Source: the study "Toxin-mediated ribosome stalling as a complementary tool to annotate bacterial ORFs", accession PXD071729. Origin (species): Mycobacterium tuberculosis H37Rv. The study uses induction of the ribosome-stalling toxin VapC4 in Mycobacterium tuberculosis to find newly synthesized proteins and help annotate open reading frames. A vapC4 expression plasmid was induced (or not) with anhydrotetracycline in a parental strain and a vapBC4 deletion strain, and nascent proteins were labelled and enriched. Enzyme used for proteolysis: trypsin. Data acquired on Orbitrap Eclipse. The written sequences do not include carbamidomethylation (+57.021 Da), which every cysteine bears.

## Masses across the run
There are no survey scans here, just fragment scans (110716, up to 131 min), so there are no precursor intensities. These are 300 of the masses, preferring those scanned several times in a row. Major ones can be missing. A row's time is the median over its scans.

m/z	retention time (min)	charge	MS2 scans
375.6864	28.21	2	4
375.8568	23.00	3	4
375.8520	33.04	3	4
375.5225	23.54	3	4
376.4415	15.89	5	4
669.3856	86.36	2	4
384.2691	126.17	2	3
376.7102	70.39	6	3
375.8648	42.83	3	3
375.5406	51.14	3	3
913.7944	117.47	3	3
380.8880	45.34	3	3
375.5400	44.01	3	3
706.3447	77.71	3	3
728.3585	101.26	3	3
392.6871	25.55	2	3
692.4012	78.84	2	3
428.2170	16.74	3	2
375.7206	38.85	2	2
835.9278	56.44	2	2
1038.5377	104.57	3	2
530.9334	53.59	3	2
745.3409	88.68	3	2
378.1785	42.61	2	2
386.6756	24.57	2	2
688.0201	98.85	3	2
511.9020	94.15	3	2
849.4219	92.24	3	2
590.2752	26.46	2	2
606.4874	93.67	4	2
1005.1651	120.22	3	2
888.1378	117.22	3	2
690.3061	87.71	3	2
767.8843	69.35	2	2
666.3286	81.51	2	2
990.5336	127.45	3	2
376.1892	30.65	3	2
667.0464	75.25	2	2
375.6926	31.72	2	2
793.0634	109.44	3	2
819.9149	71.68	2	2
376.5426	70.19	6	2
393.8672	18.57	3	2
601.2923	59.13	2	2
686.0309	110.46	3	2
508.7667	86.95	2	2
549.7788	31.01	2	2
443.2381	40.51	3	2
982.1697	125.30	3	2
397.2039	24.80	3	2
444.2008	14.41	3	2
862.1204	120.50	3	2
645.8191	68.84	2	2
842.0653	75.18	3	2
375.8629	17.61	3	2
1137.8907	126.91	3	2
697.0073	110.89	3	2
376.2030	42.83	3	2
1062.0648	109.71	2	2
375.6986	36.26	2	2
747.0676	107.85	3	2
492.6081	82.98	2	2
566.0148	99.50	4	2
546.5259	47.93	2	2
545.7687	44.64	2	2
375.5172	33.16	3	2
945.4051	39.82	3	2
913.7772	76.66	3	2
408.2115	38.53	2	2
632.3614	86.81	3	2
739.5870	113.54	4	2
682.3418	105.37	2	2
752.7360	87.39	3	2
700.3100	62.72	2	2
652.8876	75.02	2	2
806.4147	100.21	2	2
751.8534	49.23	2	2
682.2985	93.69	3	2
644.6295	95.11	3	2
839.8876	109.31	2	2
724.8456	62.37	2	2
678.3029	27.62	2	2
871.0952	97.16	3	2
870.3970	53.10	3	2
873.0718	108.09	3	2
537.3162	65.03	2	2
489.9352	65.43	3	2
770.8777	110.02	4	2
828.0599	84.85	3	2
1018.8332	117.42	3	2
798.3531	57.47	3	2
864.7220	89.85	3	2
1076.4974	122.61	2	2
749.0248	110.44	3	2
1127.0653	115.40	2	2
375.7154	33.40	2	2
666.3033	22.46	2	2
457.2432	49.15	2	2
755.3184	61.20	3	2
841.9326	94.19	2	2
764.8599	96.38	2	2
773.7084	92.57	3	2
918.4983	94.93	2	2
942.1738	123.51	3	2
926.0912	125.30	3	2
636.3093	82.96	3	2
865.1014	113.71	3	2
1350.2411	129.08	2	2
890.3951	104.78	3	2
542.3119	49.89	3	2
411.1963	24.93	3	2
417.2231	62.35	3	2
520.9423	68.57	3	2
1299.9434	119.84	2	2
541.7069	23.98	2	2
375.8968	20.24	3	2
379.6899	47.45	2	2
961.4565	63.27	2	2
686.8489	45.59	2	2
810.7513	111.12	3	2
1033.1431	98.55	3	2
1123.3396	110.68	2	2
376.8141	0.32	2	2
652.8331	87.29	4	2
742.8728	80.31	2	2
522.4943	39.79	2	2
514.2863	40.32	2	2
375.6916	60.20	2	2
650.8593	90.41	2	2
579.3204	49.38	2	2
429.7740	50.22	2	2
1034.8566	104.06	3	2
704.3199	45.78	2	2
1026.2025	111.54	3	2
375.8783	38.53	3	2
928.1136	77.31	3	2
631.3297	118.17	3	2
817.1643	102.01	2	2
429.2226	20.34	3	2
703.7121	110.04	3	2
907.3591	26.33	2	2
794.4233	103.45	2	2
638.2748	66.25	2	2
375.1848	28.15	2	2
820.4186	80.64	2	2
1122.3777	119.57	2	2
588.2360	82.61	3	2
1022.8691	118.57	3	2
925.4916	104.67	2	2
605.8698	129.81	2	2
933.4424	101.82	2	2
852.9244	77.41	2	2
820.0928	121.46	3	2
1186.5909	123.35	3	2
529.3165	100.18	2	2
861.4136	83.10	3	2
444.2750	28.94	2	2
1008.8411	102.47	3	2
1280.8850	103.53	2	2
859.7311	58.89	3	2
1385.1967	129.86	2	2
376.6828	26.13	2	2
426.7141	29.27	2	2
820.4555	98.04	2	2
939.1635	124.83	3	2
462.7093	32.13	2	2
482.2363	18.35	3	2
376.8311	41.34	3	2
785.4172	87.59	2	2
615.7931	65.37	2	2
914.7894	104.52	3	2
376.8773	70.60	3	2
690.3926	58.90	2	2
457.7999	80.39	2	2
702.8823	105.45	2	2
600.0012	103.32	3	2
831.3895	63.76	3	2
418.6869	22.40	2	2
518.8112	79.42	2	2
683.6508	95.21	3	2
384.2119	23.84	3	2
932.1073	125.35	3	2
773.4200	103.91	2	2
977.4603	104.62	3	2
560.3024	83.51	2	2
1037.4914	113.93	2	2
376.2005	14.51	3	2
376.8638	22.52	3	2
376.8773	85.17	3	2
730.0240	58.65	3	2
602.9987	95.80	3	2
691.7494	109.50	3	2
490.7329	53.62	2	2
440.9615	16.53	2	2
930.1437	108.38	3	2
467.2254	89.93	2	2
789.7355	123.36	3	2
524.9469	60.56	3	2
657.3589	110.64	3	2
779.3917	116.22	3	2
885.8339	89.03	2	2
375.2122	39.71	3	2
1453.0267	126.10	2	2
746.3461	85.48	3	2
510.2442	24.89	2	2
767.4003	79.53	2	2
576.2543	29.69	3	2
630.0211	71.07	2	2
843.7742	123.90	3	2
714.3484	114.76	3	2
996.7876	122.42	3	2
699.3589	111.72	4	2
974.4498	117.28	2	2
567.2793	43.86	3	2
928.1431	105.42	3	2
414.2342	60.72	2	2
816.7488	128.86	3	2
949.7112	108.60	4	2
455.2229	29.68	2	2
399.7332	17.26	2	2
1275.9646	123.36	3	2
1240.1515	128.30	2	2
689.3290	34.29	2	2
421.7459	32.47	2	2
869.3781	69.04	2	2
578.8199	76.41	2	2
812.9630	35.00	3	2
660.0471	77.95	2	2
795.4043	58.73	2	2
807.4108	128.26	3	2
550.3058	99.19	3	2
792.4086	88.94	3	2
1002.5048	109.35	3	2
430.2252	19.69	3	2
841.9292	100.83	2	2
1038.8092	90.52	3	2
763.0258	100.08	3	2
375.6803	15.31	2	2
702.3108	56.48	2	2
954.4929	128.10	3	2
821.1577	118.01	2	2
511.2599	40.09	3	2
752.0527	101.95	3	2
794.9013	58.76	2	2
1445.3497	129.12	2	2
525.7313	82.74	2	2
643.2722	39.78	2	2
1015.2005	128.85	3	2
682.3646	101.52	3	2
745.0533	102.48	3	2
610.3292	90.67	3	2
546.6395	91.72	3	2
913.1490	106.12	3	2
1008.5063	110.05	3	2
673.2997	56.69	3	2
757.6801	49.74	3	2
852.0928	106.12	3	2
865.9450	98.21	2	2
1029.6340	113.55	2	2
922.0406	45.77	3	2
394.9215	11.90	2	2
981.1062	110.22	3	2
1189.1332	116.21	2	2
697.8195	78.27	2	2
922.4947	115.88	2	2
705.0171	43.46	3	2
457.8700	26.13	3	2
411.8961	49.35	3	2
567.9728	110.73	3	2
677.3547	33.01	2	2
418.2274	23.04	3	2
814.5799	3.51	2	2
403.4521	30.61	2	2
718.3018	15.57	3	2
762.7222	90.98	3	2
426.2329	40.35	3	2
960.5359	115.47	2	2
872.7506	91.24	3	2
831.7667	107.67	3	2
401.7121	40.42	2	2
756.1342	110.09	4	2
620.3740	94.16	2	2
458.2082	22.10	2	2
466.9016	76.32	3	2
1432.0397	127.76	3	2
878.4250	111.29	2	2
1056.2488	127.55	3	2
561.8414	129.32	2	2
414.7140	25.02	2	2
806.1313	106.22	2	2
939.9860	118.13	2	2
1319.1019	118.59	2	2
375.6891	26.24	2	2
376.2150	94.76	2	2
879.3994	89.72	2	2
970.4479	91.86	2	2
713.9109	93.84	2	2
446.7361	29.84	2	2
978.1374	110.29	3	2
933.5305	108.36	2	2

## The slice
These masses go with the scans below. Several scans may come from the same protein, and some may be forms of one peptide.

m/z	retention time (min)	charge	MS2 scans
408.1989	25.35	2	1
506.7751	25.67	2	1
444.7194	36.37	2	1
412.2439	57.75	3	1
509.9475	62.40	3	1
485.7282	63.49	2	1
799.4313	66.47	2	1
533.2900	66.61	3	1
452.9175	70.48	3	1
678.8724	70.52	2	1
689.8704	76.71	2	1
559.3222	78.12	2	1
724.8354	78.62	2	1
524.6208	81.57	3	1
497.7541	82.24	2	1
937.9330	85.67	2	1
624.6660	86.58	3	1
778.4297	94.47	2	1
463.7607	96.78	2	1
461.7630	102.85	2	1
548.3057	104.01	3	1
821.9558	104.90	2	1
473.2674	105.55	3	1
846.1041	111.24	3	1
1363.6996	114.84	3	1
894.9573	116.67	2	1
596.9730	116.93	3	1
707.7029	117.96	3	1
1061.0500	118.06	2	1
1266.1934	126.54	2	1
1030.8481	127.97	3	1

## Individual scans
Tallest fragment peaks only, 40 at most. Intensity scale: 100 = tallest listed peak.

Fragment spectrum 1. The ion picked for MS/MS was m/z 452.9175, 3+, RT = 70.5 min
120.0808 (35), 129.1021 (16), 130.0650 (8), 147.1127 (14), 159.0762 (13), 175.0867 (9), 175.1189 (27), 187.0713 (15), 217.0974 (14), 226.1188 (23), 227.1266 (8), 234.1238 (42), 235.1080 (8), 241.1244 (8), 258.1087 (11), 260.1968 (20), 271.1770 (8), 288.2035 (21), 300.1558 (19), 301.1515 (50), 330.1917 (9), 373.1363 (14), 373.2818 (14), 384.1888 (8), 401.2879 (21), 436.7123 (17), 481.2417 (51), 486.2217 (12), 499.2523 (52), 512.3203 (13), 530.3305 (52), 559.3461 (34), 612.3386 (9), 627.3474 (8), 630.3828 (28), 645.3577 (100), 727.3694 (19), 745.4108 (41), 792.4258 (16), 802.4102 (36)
Peak assignments:
y1-H2O: 129.1021
y1: 147.1127
b5-H2O++: 241.1244
int AGE: 258.1087
y2: 260.1968
int LDA: 300.1558
b3: 301.1515
int DAGE: 373.1363
y3: 373.2818
b5-H2O: 481.2417
b5: 499.2523
y5: 559.3461
b6: 612.3386
y6: 630.3828
b7: 727.3694
y7: 745.4108
Putative IDs:
1. KGDPTLDAGELLK, very strong, 99%

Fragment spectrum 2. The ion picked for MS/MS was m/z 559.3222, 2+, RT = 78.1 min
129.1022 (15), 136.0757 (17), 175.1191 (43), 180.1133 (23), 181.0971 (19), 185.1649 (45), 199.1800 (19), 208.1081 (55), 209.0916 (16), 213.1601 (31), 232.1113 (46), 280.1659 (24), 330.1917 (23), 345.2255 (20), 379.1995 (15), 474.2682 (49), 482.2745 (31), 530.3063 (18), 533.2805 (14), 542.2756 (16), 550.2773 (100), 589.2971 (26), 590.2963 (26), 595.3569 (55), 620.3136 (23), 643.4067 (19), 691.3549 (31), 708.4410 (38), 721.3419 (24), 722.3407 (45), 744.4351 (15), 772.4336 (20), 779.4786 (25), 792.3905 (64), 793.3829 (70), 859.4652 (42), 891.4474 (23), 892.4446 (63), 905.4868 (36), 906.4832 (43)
Peak assignments:
y1: 175.1191
a2: 185.1649
b2: 213.1601
y5: 533.2805
y6: 620.3136
y7: 691.3549
y8: 792.3905
y9: 905.4868
Putative IDs:
1. LVLTASGGPFR, very strong, 99%

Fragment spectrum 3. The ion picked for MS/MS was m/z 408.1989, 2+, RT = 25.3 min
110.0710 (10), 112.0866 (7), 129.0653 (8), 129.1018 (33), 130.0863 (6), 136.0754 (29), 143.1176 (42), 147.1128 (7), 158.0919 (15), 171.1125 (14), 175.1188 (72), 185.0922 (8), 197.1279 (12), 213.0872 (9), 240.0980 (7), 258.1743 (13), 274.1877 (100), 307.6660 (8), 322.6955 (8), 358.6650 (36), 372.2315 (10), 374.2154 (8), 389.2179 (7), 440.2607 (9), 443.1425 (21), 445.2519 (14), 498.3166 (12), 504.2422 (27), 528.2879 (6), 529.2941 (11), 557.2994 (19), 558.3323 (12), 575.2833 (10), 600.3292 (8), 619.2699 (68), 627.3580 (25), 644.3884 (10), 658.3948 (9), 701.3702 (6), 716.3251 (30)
Peak assignments:
imm R-NH3: 112.0866
y1-NH3: 158.0919
y1: 175.1188
int PD-CO: 185.0922
b2: 197.1279
int PD: 213.0872
y2: 274.1877
y6++: 358.6650
y3: 389.2179
int PDDD: 443.1425
y4: 504.2422
y5: 619.2699
y6: 716.3251
Putative IDs:
1. VPDDDVR, very strong, 99%

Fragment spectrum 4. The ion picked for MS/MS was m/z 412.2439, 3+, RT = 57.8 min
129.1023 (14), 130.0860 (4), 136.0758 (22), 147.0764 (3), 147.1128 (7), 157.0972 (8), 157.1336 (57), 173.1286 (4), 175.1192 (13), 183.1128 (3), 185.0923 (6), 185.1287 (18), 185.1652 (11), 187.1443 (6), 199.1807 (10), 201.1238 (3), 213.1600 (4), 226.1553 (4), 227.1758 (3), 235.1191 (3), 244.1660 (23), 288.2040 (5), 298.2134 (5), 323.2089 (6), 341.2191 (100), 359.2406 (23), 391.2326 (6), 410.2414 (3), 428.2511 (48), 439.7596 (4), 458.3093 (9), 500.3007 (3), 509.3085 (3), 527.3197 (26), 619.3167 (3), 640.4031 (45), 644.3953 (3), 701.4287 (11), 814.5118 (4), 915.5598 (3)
Peak assignments:
y1-H2O: 129.1023
y1-NH3: 130.0860
imm Y: 136.0758
y1: 147.1128
y10-H2O++: 527.3197
y6: 701.4287
y7: 814.5118
y8: 915.5598
Putative IDs:
1. YGVTLTVRPTK, strong, 85%
2. YGVTLTVRTPK, very weak, 5%
Probable second peptide in the scan: ALIVSPPK (2+), giving b2 185.1287, y2 244.1660, b3 298.2134, y3 341.2191, y4 428.2511, y6 640.4031

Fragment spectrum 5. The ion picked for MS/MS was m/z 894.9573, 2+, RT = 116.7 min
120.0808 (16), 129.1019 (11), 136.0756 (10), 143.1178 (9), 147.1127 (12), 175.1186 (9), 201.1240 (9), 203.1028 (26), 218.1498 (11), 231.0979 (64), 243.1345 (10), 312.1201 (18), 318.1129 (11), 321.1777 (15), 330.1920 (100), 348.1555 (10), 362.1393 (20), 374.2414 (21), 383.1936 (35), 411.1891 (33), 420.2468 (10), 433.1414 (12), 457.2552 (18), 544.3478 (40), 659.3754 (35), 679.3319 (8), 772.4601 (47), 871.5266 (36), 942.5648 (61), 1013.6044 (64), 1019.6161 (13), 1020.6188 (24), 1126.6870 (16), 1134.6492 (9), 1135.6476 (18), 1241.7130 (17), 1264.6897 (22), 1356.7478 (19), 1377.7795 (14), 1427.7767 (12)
Peak assignments:
y1-H2O: 129.1019
y1: 147.1127
y2-NH3: 201.1240
a2: 203.1028
y2: 218.1498
b2: 231.0979
int MAD: 318.1129
b3: 362.1393
y4: 374.2414
int MADD: 433.1414
y6: 544.3478
y7: 659.3754
y8: 772.4601
y9: 871.5266
y10: 942.5648
y11: 1013.6044
y12: 1126.6870
y13: 1241.7130
y14: 1356.7478
y15: 1427.7767
Putative IDs:
1. TEMADDLAAVLDGLGVAK, very strong, 99%

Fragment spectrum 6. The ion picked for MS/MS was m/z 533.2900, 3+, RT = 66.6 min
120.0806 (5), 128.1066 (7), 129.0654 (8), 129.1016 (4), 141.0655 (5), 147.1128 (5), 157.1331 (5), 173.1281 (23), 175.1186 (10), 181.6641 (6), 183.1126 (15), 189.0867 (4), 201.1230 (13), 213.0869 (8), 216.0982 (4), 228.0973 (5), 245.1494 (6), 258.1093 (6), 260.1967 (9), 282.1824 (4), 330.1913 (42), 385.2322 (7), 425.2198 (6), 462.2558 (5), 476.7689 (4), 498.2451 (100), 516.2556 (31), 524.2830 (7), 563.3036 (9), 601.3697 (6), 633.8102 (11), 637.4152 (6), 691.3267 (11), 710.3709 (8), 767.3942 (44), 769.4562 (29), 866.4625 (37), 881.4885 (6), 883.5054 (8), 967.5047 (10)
Peak assignments:
b2: 129.0654
y1-H2O: 129.1016
y1: 147.1128
y3++: 173.1281
b3: 258.1093
y7++: 385.2322
int PAQQV: 524.2830
y5: 601.3697
y7: 769.4562
y8-NH3: 866.4625
y8: 883.5054
Putative IDs:
1. GAEVSSALNPAQQVVK, strong, 90%
Probable second peptide in the scan: VTVGFTSDIK (2+), giving b2 201.1230, y2 260.1967, y4 462.2558, y5 563.3036, y6 710.3709, y7 767.3942, y9 967.5047

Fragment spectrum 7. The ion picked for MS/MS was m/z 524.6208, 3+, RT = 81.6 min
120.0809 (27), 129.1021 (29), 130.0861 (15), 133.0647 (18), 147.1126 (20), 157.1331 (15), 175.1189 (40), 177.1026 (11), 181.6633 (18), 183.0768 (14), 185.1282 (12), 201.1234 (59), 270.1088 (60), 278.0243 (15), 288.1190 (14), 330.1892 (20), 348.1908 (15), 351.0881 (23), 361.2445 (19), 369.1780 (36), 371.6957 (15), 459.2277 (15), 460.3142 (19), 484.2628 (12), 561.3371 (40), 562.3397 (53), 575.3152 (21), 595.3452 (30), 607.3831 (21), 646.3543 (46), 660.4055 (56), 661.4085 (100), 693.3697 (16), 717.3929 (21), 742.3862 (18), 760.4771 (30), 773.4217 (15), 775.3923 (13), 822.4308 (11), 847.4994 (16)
Peak assignments:
y1-H2O: 129.1021
y1-NH3: 130.0861
y1: 147.1126
y4: 348.1908
y5-NH3: 459.2277
b6: 595.3452
y7: 646.3543
y8: 717.3929
b7: 742.3862
Putative IDs:
1. TPPTVVM[Oxidation]LAGLQGSGK, strong, 90%

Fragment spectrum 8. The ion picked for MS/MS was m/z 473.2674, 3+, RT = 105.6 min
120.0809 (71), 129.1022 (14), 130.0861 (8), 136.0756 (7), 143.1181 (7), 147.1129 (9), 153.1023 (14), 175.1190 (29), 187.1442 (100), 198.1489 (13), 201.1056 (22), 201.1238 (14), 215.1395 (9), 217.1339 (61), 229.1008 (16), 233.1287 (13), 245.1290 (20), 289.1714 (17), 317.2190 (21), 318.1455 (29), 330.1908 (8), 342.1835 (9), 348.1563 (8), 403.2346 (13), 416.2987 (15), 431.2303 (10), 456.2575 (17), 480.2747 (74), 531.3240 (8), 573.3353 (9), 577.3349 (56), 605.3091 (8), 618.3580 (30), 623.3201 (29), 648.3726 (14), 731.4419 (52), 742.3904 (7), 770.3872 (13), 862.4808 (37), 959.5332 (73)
Peak assignments:
imm F: 120.0809
y1: 175.1190
a2: 187.1442
int PM-CO: 201.1056
int LS: 201.1238
b2: 215.1395
int PF-CO: 217.1339
int PM: 229.1008
int PF: 245.1290
int PFP: 342.1835
y3: 416.2987
y8++: 480.2747
y4: 531.3240
y5: 618.3580
y6: 731.4419
y7: 862.4808
y8: 959.5332
Putative IDs:
1. TLPFPMLSDIKR, very strong, 99%
Probable second peptide in the scan: KFFEAFAPYGLK (3+), giving y1 147.1129, y3 317.2190, y5 577.3349, b5 623.3201, y6 648.3726, b6 770.3872

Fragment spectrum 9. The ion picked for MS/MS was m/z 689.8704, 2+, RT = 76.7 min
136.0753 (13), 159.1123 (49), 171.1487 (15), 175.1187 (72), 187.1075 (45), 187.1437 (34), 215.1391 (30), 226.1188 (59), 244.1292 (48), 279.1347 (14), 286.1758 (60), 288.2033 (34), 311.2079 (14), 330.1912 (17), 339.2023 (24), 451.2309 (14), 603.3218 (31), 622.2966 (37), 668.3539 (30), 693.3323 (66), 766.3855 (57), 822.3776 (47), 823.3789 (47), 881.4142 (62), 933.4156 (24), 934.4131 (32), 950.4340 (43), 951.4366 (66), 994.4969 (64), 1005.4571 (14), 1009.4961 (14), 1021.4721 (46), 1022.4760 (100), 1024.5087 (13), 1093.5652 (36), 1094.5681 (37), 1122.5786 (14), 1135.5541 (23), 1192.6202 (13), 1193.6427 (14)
Peak assignments:
imm Y: 136.0753
a2: 159.1123
y1: 175.1187
b2: 187.1075
b3: 286.1758
y2: 288.2033
y6: 603.3218
y7: 766.3855
y8: 881.4142
y9: 994.4969
y10: 1093.5652
y10 iso1: 1094.5681
Putative IDs:
1. SVVVLDYGSGNLR, very strong, 99%
Probable second peptide in the scan: AEM[Oxidation]KTDAATLAQEAGNFER (3+), giving y3 451.2309, y5 622.2966, y6 693.3323, y7 822.3776, y8 950.4340, y9 1021.4721

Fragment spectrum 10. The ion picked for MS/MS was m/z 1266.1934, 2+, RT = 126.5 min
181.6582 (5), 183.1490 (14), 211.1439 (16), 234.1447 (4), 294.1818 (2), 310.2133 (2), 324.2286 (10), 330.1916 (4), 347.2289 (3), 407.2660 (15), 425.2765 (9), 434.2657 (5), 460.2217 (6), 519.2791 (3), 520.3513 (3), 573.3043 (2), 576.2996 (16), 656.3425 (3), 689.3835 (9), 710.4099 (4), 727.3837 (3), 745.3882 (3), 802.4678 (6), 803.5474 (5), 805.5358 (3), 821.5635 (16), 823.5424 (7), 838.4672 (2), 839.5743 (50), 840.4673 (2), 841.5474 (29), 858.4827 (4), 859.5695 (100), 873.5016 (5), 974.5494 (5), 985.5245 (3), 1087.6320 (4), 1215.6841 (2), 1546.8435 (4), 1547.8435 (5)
Peak assignments:
a2: 183.1490
b2: 211.1439
y2: 234.1447
b3: 324.2286
y3: 347.2289
b4-H2O: 407.2660
b4: 425.2765
int PAYQ: 460.2217
y5: 519.2791
b5-H2O: 520.3513
int PAYQL: 573.3043
y6: 576.2996
y7: 689.3835
b7: 710.4099
y8: 802.4678
b8: 838.4672
y9: 873.5016
y10: 974.5494
y11: 1087.6320
y12: 1215.6841
y15: 1546.8435
y15 iso1: 1547.8435
Putative IDs:
1. PLLTIGDQFPAYQLTALIGGDLSK, very strong, 99%

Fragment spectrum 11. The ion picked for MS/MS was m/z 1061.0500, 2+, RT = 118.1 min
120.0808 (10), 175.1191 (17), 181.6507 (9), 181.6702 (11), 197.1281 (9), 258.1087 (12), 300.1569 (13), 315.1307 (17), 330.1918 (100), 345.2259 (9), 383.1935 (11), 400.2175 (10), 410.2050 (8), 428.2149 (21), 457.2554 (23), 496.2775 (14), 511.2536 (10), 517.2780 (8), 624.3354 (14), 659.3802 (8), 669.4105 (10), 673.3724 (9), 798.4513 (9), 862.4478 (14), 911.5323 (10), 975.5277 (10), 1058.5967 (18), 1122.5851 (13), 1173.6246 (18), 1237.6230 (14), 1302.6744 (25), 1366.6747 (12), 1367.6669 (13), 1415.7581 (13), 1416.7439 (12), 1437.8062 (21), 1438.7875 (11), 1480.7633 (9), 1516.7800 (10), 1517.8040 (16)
Peak assignments:
imm F: 120.0808
y1: 175.1191
int AGE: 258.1087
int GEL: 300.1569
int GAGE: 315.1307
y3: 345.2259
a5: 400.2175
b5-H2O: 410.2050
b5: 428.2149
b7-H2O: 624.3354
y6-CH4SO: 669.4105
y7-CH4SO: 798.4513
y7: 862.4478
y8-CH4SO: 911.5323
y8: 975.5277
y9-CH4SO: 1058.5967
y9: 1122.5851
y10-CH4SO: 1173.6246
y10: 1237.6230
y11-CH4SO: 1302.6744
y11: 1366.6747
y11 iso1: 1367.6669
y12-CH4SO: 1415.7581
b14: 1516.7800
Putative IDs:
1. IGAGELTLEDFLEQM[Oxidation]LAVR, very strong, 99%

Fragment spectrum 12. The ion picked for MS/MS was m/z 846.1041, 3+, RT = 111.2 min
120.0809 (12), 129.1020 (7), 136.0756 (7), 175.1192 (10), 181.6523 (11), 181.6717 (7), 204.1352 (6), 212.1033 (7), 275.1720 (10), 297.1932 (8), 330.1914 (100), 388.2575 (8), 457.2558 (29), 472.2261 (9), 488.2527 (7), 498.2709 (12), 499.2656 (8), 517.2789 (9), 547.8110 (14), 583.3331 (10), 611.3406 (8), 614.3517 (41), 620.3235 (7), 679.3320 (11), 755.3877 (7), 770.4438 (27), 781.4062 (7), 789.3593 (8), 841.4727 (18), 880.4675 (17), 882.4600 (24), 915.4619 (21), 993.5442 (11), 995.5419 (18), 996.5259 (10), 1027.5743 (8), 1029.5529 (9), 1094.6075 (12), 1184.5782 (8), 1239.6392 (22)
Peak assignments:
imm F: 120.0809
y1-H2O: 129.1020
b5: 488.2527
y12++: 620.3235
b8: 789.3593
y8: 915.4619
b13: 1184.5782
y12: 1239.6392
Putative IDs:
1. SPFGVPGM[Oxidation]PGLAGLPGGLPDLSQMPK, weak, 60%
Probable second peptide in the scan: TPVEAIGVDLVAGADTSVAGVPELAGK (3+), giving y2 204.1352, y3 275.1720, y4 388.2575, b6 611.3406, y6 614.3517, y8 770.4438, y9 841.4727, b9 882.4600, b10 995.5419, y11 1027.5743, b11 1094.6075

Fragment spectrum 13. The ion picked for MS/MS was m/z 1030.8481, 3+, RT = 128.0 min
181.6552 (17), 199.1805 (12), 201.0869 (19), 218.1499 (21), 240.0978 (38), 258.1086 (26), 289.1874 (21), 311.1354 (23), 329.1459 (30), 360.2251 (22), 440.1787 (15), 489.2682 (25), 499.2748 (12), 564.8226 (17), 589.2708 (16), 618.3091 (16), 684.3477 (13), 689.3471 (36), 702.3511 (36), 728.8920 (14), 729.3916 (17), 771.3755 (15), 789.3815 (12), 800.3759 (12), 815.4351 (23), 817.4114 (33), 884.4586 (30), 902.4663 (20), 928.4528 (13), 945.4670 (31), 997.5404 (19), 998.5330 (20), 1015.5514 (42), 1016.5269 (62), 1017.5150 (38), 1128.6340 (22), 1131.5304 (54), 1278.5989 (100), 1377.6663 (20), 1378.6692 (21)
Peak assignments:
a2: 199.1805
int AE: 201.0869
y2: 218.1499
int EQ-H2O: 240.0978
int EQ: 258.1086
y3: 289.1874
int EQA-H2O: 311.1354
int EQA: 329.1459
y4: 360.2251
y5: 489.2682
y6: 618.3091
y7: 689.3471
b7: 702.3511
y8-NH3: 800.3759
b8: 815.4351
y8: 817.4114
b9-H2O: 884.4586
b9: 902.4663
y9: 945.4670
b10-H2O: 997.5404
b10: 1015.5514
b11: 1128.6340
y11: 1131.5304
y12: 1278.5989
y13: 1377.6663
y13 iso1: 1378.6692
Putative IDs:
1. ILGM[Oxidation]GDVLSLIEQAEQVFDAQQAEEAAAK, very strong, 99%

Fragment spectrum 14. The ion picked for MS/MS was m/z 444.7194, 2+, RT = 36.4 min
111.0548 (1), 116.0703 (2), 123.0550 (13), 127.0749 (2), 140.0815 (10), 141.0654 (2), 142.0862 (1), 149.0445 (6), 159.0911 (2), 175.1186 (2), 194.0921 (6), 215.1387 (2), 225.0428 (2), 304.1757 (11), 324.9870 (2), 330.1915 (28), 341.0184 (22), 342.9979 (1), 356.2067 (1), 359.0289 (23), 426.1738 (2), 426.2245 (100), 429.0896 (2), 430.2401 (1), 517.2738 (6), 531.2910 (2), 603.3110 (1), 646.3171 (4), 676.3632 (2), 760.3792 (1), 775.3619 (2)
Peak assignments:
b2-H2O: 111.0548
imm W: 159.0911
y1: 175.1186
y4: 430.2401
y5: 517.2738
y7: 760.3792
Putative IDs:
1. GAGWSSAPR, strong, 90%

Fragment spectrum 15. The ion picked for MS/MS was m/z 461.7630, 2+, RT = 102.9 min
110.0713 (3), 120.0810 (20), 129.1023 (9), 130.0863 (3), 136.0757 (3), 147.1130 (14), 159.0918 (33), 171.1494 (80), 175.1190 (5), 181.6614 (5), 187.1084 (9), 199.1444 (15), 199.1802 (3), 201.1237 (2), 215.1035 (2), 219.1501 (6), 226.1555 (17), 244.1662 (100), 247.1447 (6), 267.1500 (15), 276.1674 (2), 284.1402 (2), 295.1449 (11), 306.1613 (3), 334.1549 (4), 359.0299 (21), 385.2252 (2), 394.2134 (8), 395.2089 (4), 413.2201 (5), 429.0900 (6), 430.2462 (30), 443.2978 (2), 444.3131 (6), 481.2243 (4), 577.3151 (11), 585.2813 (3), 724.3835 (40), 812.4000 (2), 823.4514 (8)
Peak assignments:
imm F: 120.0810
y1-H2O: 129.1023
y1-NH3: 130.0863
y1: 147.1130
imm W: 159.0918
a2: 171.1494
b2: 199.1444
int VF-CO: 219.1501
y2-H2O: 226.1555
y2: 244.1662
int VF: 247.1447
int FF-CO: 267.1500
int WP: 284.1402
int FF: 295.1449
int FW-CO: 306.1613
int FW: 334.1549
int VFF: 394.2134
y3-NH3: 413.2201
y3: 430.2462
int FFW: 481.2243
y4: 577.3151
y5: 724.3835
y6: 823.4514
Putative IDs:
1. VVFFWPK, very strong, 99%

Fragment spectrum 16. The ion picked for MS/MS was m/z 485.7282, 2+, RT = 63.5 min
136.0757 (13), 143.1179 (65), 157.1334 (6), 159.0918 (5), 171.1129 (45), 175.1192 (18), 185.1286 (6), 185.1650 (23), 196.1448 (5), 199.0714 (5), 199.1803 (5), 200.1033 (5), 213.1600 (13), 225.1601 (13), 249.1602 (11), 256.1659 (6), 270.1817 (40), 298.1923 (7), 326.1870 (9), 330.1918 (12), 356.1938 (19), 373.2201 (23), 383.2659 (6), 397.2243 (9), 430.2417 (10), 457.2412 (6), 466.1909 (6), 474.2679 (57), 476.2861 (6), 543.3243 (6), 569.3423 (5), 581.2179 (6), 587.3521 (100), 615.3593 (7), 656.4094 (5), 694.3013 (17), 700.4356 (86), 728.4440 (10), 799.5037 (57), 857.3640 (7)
Peak assignments:
imm Y: 136.0757
y1: 175.1192
a2: 249.1602
y3: 466.1909
y4: 581.2179
y5: 694.3013
y6: 857.3640
Putative IDs:
1. LYLDCMR, strong, 90%
Probable second peptide in the scan: AVVLITPTR (2+), giving b2 171.1129, b3 270.1817, y3 373.2201, b4 383.2659, y4 474.2679, y5 587.3521, y6 700.4356, y7 799.5037

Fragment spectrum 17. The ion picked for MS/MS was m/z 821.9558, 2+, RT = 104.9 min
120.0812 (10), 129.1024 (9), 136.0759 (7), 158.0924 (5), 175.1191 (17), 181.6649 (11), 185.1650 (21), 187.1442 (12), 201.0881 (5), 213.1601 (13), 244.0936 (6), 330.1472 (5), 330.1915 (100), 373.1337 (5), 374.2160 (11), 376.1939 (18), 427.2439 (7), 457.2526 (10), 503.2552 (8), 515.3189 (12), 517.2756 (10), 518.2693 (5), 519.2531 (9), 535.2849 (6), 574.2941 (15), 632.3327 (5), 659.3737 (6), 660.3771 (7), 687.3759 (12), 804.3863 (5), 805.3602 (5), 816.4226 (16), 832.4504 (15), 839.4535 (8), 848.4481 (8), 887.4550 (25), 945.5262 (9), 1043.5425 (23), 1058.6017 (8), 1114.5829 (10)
Peak assignments:
y1-NH3: 158.0924
y1: 175.1191
a2: 185.1650
b2: 213.1601
int GGE: 244.0936
int NEE: 373.1337
y5: 519.2531
y6: 632.3327
y8: 832.4504
y9: 945.5262
y10: 1058.6017
Putative IDs:
1. IVNEELISILGGETR, very strong, 99%
Probable second peptide in the scan: LVVSSYQAVSGSGLAGVAELAEQAR (3+), giving y3 374.2160, y4 503.2552, y5 574.2941, y6 687.3759, y7 816.4226, b8 848.4481, y8 887.4550, y10 1043.5425, y11 1114.5829

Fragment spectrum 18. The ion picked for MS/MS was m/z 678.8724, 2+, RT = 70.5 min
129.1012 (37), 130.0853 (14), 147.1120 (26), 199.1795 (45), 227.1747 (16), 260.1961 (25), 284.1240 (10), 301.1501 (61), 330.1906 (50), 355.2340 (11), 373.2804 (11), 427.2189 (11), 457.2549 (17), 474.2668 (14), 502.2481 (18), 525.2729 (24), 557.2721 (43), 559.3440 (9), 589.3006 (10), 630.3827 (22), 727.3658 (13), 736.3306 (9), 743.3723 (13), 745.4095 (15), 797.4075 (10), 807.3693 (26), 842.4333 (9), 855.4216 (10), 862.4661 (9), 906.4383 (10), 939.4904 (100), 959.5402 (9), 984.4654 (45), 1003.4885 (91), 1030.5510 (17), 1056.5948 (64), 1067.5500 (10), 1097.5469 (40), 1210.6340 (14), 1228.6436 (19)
Same neutral mass as scan 1, in a different charge state and at about the same time. The peaks in common include scan 1's b3, b7, y1, y2, y3, y5, y6 and y7.
Peak assignments:
y1-H2O: 129.1012
y1-NH3: 130.0853
y1: 147.1120
y2: 260.1961
b3-NH3: 284.1240
b3: 301.1501
y3: 373.2804
int DPTL: 427.2189
y5: 559.3440
y6: 630.3827
b7: 727.3658
y7: 745.4095
b9: 855.4216
y9: 959.5402
b10: 984.4654
y10: 1056.5948
b11: 1097.5469
b12: 1210.6340
y12: 1228.6436
Putative IDs:
1. KGDPTLDAGELLK, very strong, 99%
Probable second peptide in the scan: LIQPVAM[Oxidation]DEGLR (2+), giving b2 227.1747, b3 355.2340, y4 474.2668, y6 736.3306, y7 807.3693, y8 906.4383, y9 1003.4885

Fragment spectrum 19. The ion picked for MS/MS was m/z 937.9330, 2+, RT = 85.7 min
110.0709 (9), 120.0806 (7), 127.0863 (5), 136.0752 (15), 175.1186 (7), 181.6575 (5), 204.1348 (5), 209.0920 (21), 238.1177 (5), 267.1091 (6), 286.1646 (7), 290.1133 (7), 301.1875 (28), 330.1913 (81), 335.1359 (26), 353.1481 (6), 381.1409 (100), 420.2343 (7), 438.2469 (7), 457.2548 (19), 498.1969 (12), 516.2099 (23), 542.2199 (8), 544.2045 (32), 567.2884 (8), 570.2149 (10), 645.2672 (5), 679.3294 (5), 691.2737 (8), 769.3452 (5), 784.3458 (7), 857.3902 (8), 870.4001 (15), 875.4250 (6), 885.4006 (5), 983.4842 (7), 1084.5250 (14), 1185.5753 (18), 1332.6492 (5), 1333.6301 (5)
Peak assignments:
imm H: 110.0709
imm F: 120.0806
imm Y: 136.0752
y2: 204.1348
b2: 209.0920
a3: 238.1177
y3: 301.1875
a4: 353.1481
b4: 381.1409
y4-H2O: 420.2343
y4: 438.2469
a5: 516.2099
b5: 544.2045
b6: 691.2737
Putative IDs:
1. [Gln->pyro-Glu]-QPGDYFTTITSDQHPGK, strong, 90%

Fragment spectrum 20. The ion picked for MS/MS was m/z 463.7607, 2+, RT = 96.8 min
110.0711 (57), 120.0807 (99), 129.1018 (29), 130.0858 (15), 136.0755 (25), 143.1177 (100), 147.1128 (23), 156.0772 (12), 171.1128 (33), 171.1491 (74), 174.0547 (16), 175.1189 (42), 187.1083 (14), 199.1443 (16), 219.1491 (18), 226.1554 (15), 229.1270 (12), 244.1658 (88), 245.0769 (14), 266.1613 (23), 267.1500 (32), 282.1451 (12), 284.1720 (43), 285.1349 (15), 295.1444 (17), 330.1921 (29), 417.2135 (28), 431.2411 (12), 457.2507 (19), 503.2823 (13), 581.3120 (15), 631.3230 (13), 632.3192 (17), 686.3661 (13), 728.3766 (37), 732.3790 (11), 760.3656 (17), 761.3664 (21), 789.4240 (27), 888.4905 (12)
Relative to scan 15, this peptide measures about 4.00 Da heavier. Recurring here: that scan's b2, y1 and y2. Moved by the same mass: that scan's y4 to 581.3120, y5 to 728.3766.
Peak assignments:
imm F: 120.0807
y1-H2O: 129.1018
y1-NH3: 130.0858
y1: 147.1128
a2: 171.1491
b2: 199.1443
y2-H2O: 226.1554
y2: 244.1658
y3-NH3: 417.2135
y4: 581.3120
y5: 728.3766
Putative IDs:
1. VVFFW[Trp->Kynurenin]PK, strong, 90%

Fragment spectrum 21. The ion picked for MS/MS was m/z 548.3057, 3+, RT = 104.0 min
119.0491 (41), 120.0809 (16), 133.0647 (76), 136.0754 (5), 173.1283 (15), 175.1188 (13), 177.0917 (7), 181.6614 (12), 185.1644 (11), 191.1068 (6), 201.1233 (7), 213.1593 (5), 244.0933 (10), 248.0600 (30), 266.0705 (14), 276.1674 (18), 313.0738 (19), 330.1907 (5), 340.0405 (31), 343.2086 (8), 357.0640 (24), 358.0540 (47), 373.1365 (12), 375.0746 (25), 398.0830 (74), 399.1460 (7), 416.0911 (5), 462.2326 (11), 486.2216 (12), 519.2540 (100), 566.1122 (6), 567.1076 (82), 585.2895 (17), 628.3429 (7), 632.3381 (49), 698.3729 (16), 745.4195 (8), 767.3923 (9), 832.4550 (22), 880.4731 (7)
Same neutral mass as scan 17, at another charge. Recurring here: that scan's b2, y1, y5, y6 and y8.
Peak assignments:
y1: 175.1188
a2: 185.1644
b2: 213.1593
int GGE: 244.0933
y2: 276.1674
int NEE: 373.1365
y4: 462.2326
int NEEL: 486.2216
y5: 519.2540
b5: 585.2895
y6: 632.3381
b6: 698.3729
y7: 745.4195
y8: 832.4550
b8-H2O: 880.4731
Putative IDs:
1. IVNEELISILGGETR, very strong, 99%

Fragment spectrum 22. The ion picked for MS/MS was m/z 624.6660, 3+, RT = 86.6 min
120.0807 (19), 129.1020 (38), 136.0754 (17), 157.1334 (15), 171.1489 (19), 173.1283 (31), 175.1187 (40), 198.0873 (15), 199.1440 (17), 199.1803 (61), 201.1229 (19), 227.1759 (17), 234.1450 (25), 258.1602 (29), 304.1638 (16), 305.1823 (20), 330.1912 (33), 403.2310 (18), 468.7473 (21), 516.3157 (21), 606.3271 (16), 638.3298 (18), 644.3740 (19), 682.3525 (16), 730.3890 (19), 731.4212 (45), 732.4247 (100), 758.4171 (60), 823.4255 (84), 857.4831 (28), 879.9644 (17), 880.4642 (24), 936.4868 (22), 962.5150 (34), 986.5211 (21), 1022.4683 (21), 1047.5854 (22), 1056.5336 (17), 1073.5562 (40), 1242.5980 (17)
Peak assignments:
a2: 157.1334
y1: 175.1187
y2: 304.1638
y3: 403.2310
y4: 516.3157
y5: 644.3740
b8-H2O: 682.3525
y6: 758.4171
y7: 857.4831
y17++: 879.9644
y17++ iso1: 880.4642
y8: 986.5211
y9-NH3: 1056.5336
y9: 1073.5562
Putative IDs:
1. IANGSGVTVSEVNQLVER, very strong, 99%

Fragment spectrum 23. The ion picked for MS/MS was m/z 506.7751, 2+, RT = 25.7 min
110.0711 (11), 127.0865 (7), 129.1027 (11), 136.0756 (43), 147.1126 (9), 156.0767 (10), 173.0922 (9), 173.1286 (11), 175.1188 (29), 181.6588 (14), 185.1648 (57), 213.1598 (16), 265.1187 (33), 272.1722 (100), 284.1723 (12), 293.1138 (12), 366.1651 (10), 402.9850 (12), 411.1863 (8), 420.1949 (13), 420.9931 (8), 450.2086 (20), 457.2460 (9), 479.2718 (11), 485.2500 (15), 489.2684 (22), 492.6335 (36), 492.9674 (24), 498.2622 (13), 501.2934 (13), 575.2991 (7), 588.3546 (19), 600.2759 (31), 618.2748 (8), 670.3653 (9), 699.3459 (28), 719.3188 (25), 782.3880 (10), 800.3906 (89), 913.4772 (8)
Peak assignments:
imm H: 110.0711
y1-H2O: 129.1027
y1: 147.1126
a2: 185.1648
b2: 213.1598
y2: 284.1723
y8++: 457.2460
y4: 485.2500
precursor-NH3++: 498.2622
y5: 600.2759
y6: 699.3459
y7-H2O: 782.3880
y7: 800.3906
y8: 913.4772
Putative IDs:
1. VLTVDNSHK, very strong, 99%

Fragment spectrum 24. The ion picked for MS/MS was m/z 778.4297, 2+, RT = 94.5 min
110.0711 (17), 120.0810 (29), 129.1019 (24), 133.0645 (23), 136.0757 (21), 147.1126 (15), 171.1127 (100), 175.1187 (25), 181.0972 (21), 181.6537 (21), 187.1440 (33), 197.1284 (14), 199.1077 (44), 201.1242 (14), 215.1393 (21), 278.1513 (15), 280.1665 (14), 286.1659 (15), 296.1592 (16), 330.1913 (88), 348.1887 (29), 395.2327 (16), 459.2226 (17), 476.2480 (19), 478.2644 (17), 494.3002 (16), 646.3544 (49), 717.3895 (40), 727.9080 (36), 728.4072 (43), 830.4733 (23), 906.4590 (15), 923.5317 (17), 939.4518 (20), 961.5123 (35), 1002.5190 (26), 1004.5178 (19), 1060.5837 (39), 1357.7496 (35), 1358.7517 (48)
Relative to scan 7, the neutral mass is about 16.00 Da lighter. The peaks in common include that scan's y1, y4, y7 and y8.
Peak assignments:
y1-H2O: 129.1019
y1: 147.1126
a2: 171.1127
b2-H2O: 181.0972
b2: 199.1077
int TV: 201.1242
b3-H2O: 278.1513
b3: 296.1592
y4: 348.1887
y5-NH3: 459.2226
y5: 476.2480
b5-H2O: 478.2644
int PPTVV: 494.3002
y7: 646.3544
y8: 717.3895
y15++: 727.9080
y15++ iso1: 728.4072
y9: 830.4733
y10: 961.5123
y11: 1060.5837
y14: 1357.7496
y14 iso1: 1358.7517
Putative IDs:
1. TPPTVVMLAGLQGSGK, very strong, 99%

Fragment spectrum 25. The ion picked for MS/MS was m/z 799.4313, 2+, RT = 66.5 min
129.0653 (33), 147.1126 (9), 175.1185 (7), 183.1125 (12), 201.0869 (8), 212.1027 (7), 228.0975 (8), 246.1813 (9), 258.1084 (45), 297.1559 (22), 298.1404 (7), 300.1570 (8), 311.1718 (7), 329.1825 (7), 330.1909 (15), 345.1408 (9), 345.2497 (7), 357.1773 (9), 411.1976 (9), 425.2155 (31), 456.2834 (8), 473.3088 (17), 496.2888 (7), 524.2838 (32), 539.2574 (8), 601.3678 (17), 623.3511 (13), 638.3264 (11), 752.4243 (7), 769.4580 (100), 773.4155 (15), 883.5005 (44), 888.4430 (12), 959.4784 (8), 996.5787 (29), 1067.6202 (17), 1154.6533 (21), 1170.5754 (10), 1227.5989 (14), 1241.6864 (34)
The same neutral mass as scan 6, in a different charge state and at about the same time. Recurring here: scan 6's b2, b3, y1, y5, y7 and y8.
Peak assignments:
b2: 129.0653
y1: 147.1126
int AE: 201.0869
int NP: 212.1027
y2: 246.1813
b3: 258.1084
int PAQ: 297.1559
a4: 329.1825
y3: 345.2497
b4: 357.1773
int NPAQ: 411.1976
int PAQQ: 425.2155
y4-NH3: 456.2834
y4: 473.3088
int PAQQV: 524.2838
y5: 601.3678
int PAQQVV: 623.3511
y7-NH3: 752.4243
y7: 769.4580
y8: 883.5005
y9: 996.5787
y10: 1067.6202
y11: 1154.6533
y12: 1241.6864
Putative IDs:
1. GAEVSSALNPAQQVVK, very strong, 99%
Probable second peptide in the scan: GEIAGPNADGDDVLVR (2+), giving y1 175.1185, b3 300.1570, y7 773.4155, y8 888.4430, y9 959.4784, y11 1170.5754, y12 1227.5989

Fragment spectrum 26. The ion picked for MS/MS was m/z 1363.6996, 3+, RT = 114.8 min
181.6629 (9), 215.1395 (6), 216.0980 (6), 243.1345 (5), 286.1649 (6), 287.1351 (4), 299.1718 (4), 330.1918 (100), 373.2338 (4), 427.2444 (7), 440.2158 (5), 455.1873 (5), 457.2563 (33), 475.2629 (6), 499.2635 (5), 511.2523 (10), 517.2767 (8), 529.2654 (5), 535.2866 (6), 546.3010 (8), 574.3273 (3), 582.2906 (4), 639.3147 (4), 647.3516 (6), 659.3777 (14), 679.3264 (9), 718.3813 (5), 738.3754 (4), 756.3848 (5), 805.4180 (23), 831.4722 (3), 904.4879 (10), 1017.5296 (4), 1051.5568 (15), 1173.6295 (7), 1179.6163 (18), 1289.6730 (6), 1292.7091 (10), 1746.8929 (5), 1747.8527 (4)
Peak assignments:
a2: 215.1395
int SQ: 216.0980
b2: 243.1345
int SQA: 287.1351
int LNA: 299.1718
b4-H2O: 440.2158
int PNNE: 455.1873
y5-H2O: 457.2563
y5: 475.2629
b5-H2O: 511.2523
y11-H2O++: 517.2767
b5: 529.2654
y6: 546.3010
b6-H2O: 582.2906
b7-H2O: 639.3147
y7: 647.3516
y8: 718.3813
b8-H2O: 738.3754
b8: 756.3848
y9: 805.4180
y10: 904.4879
y11: 1051.5568
y12: 1179.6163
y13: 1292.7091
y17: 1746.8929
Putative IDs:
1. ELSQAAGVLNADGVADRVTFIVDPNNEIQFVSATAGSVGR as its M+1 isotope, moderate, 75%
2. ELSQAAGVLNADGVADRVTFIVDPN[Deamidated]NEIQFVSATAGSVGR, very weak, 5%
3. ELSQAAGVLNADGVADRVTFIVDPNN[Deamidated]EIQFVSATAGSVGR, very weak, 5%

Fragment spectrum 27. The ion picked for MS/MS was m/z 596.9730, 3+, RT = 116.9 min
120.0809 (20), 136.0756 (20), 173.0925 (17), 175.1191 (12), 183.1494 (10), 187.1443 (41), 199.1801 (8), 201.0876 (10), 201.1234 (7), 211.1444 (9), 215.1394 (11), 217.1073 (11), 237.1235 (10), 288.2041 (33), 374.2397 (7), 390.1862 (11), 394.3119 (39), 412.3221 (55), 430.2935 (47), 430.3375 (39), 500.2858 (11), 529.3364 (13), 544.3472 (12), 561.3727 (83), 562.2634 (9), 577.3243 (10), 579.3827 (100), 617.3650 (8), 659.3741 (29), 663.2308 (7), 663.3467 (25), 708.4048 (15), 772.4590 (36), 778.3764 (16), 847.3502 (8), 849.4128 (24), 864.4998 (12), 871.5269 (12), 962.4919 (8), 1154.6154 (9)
The same neutral mass as scan 5, at another charge and at about the same time. Recurring here: that scan's y4, y6, y7, y8 and y9.
Peak assignments:
y2-NH3: 201.1234
y4: 374.2397
y6: 544.3472
y7: 659.3741
b6: 663.2308
y8: 772.4590
b8: 847.3502
y9: 871.5269
Putative IDs:
1. TEMADDLAAVLDGLGVAK, strong, 90%

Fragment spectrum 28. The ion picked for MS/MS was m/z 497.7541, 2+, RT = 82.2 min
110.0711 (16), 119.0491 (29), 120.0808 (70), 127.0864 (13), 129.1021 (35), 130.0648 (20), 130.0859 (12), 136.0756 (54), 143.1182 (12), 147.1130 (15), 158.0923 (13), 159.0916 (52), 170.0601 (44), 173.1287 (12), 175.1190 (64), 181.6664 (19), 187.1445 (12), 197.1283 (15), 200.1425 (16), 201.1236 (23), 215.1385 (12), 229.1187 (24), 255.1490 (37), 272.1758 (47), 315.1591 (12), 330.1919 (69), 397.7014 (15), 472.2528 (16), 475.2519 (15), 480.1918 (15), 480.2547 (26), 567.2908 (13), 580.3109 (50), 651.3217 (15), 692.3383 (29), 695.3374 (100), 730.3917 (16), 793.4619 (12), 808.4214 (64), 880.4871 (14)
Peak assignments:
imm Y: 136.0756
y1-NH3: 158.0923
imm W: 159.0916
y1: 175.1190
a2: 272.1758
y4: 580.3109
y5: 695.3374
y6: 808.4214
Putative IDs:
1. WLDLYER, very strong, 99%

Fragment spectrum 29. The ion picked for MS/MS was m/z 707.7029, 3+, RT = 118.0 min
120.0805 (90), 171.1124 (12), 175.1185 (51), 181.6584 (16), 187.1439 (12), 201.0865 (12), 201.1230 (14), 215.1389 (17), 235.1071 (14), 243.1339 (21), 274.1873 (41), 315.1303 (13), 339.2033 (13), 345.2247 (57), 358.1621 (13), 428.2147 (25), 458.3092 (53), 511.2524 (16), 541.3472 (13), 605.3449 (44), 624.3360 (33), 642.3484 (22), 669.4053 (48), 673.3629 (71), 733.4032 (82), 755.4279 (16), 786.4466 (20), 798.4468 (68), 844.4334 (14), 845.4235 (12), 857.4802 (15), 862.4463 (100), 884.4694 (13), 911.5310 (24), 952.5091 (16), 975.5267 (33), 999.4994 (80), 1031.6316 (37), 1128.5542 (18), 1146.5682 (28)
Same neutral mass as scan 11, in a different charge state and at about the same time. The peaks in common include that scan's b5, y1, y3, y7 and y8.
Peak assignments:
imm F: 120.0805
b2: 171.1124
y1: 175.1185
int LT-CO: 187.1439
int LT: 215.1389
int EL: 243.1339
y2: 274.1873
int GAGE: 315.1303
y3: 345.2247
int LED: 358.1621
b5: 428.2147
y4: 458.3092
y5-CH4SO: 541.3472
y5: 605.3449
b7-H2O: 624.3360
b7: 642.3484
y6-CH4SO: 669.4053
y6: 733.4032
b8: 755.4279
y7-CH4SO: 798.4468
y7-H2O: 844.4334
y7-NH3: 845.4235
y7: 862.4463
b9: 884.4694
y8-CH4SO: 911.5310
y8: 975.5267
b10: 999.4994
b11-H2O: 1128.5542
b11: 1146.5682
Putative IDs:
1. IGAGELTLEDFLEQM[Oxidation]LAVR, very strong, 99%
Probable second peptide in the scan: SVGNIVDPVALAEALGVDQVR (3+), giving y6 673.3629, y7 786.4466, y8 857.4802, b10 952.5091

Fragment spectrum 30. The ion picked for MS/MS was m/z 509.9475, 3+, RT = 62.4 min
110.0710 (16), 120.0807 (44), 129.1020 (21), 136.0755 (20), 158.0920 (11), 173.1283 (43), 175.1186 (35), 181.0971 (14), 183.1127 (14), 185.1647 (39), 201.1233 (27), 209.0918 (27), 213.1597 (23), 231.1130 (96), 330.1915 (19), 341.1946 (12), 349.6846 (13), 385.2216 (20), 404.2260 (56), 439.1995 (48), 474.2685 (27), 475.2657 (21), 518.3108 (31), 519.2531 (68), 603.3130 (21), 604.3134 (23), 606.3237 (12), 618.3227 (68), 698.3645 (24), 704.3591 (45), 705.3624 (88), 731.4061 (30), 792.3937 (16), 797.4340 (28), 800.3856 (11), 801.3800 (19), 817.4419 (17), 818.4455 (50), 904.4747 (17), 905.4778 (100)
Peak assignments:
imm H: 110.0710
imm F: 120.0807
y1-NH3: 158.0920
y1: 175.1186
b2-NH3: 183.1127
b6++: 349.6846
y4: 404.2260
y5: 519.2531
y6: 618.3227
b6: 698.3645
y7: 731.4061
b7: 797.4340
Putative IDs:
1. AKHFDVVIVDTAGR, strong, 90%

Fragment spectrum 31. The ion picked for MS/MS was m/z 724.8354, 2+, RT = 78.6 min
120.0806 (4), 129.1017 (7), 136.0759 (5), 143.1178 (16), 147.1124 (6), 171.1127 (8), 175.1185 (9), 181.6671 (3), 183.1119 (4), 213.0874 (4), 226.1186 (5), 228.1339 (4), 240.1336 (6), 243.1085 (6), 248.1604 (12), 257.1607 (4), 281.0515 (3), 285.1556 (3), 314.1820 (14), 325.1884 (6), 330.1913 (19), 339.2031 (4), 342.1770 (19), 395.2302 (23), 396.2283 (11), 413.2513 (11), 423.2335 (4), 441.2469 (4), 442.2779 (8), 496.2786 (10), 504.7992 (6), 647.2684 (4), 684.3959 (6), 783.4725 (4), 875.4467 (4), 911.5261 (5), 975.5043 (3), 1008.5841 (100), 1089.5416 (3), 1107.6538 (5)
Peak assignments: no ion series assigned
Putative IDs: not identified

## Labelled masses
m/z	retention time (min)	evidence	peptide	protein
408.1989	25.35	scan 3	VPDDDVR	ephF
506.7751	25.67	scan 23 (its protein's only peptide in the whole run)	VLTVDNSHK	Rv2959c (rests on one peptide)
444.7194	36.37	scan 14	GAGWSSAPR	ephF
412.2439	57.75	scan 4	YGVTLTVRPTK	Rv1546
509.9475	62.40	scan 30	AKHFDVVIVDTAGR	ffh
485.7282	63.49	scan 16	LYLDCMR	ephF
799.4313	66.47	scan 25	GAEVSSALNPAQQVVK	ffh
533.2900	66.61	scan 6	GAEVSSALNPAQQVVK	ffh
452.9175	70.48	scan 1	KGDPTLDAGELLK	ahpC
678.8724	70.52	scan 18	KGDPTLDAGELLK	ahpC
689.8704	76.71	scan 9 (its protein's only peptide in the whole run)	SVVVLDYGSGNLR	hisH (rests on one peptide)
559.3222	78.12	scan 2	LVLTASGGPFR	dxr
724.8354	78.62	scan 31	unknown	-
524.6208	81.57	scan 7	TPPTVVM[Oxidation]LAGLQGSGK	ffh
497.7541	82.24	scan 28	WLDLYER	Methyltransferase domain-containing protein (I6X9X6)
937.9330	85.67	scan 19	[Gln->pyro-Glu]-QPGDYFTTITSDQHPGK	a variant or close relative of ahpC
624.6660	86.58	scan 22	IANGSGVTVSEVNQLVER	ffh
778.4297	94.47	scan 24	TPPTVVMLAGLQGSGK	ffh
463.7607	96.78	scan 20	VVFFW[Trp->Kynurenin]PK	ahpC
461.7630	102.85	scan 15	VVFFWPK	ahpC
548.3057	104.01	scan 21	IVNEELISILGGETR	ffh
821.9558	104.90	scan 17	IVNEELISILGGETR	ffh
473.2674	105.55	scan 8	TLPFPMLSDIKR	ahpC
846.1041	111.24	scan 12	SPFGVPGM[Oxidation]PGLAGLPGGLPDLSQMPK (uncertain)	ffh, if the peptide is right
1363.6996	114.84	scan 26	ELSQAAGVLNADGVADRVTFIVDPNNEIQFVSATAGSVGR as its M+1 isotope (uncertain)	ahpC
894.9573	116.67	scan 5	TEMADDLAAVLDGLGVAK	ephF
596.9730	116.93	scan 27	TEMADDLAAVLDGLGVAK	ephF
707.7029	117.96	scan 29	IGAGELTLEDFLEQM[Oxidation]LAVR	ffh
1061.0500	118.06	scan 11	IGAGELTLEDFLEQM[Oxidation]LAVR	ffh
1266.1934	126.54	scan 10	PLLTIGDQFPAYQLTALIGGDLSK	ahpC
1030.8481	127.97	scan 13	ILGM[Oxidation]GDVLSLIEQAEQVFDAQQAEEAAAK	ffh

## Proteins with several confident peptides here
- Scans 1, 8, 10, 15, 18, 19, 20 and 26: 6 peptides of Alkyl hydroperoxide reductase C (ahpC, P9WQB7) or of its close relatives.
- Scans 3, 5, 14, 16 and 27: 4 peptides of Possible epoxide hydrolase EphF (Epoxide hydratase) (Arene-oxide hydratase) (ephF, P96811). These scans cover residues 70-78, 84-101 and 188-201 of its 300 residues.
- Scans 6, 7, 11, 13, 17, 21, 22, 24, 25, 29 and 30: 7 peptides of Signal recognition particle protein (ffh, P9WGD7). These scans cover residues 61-91, 98-113, 187-200, 300-347 and 406-423 of its 525 residues. Scan 12 may belong here too.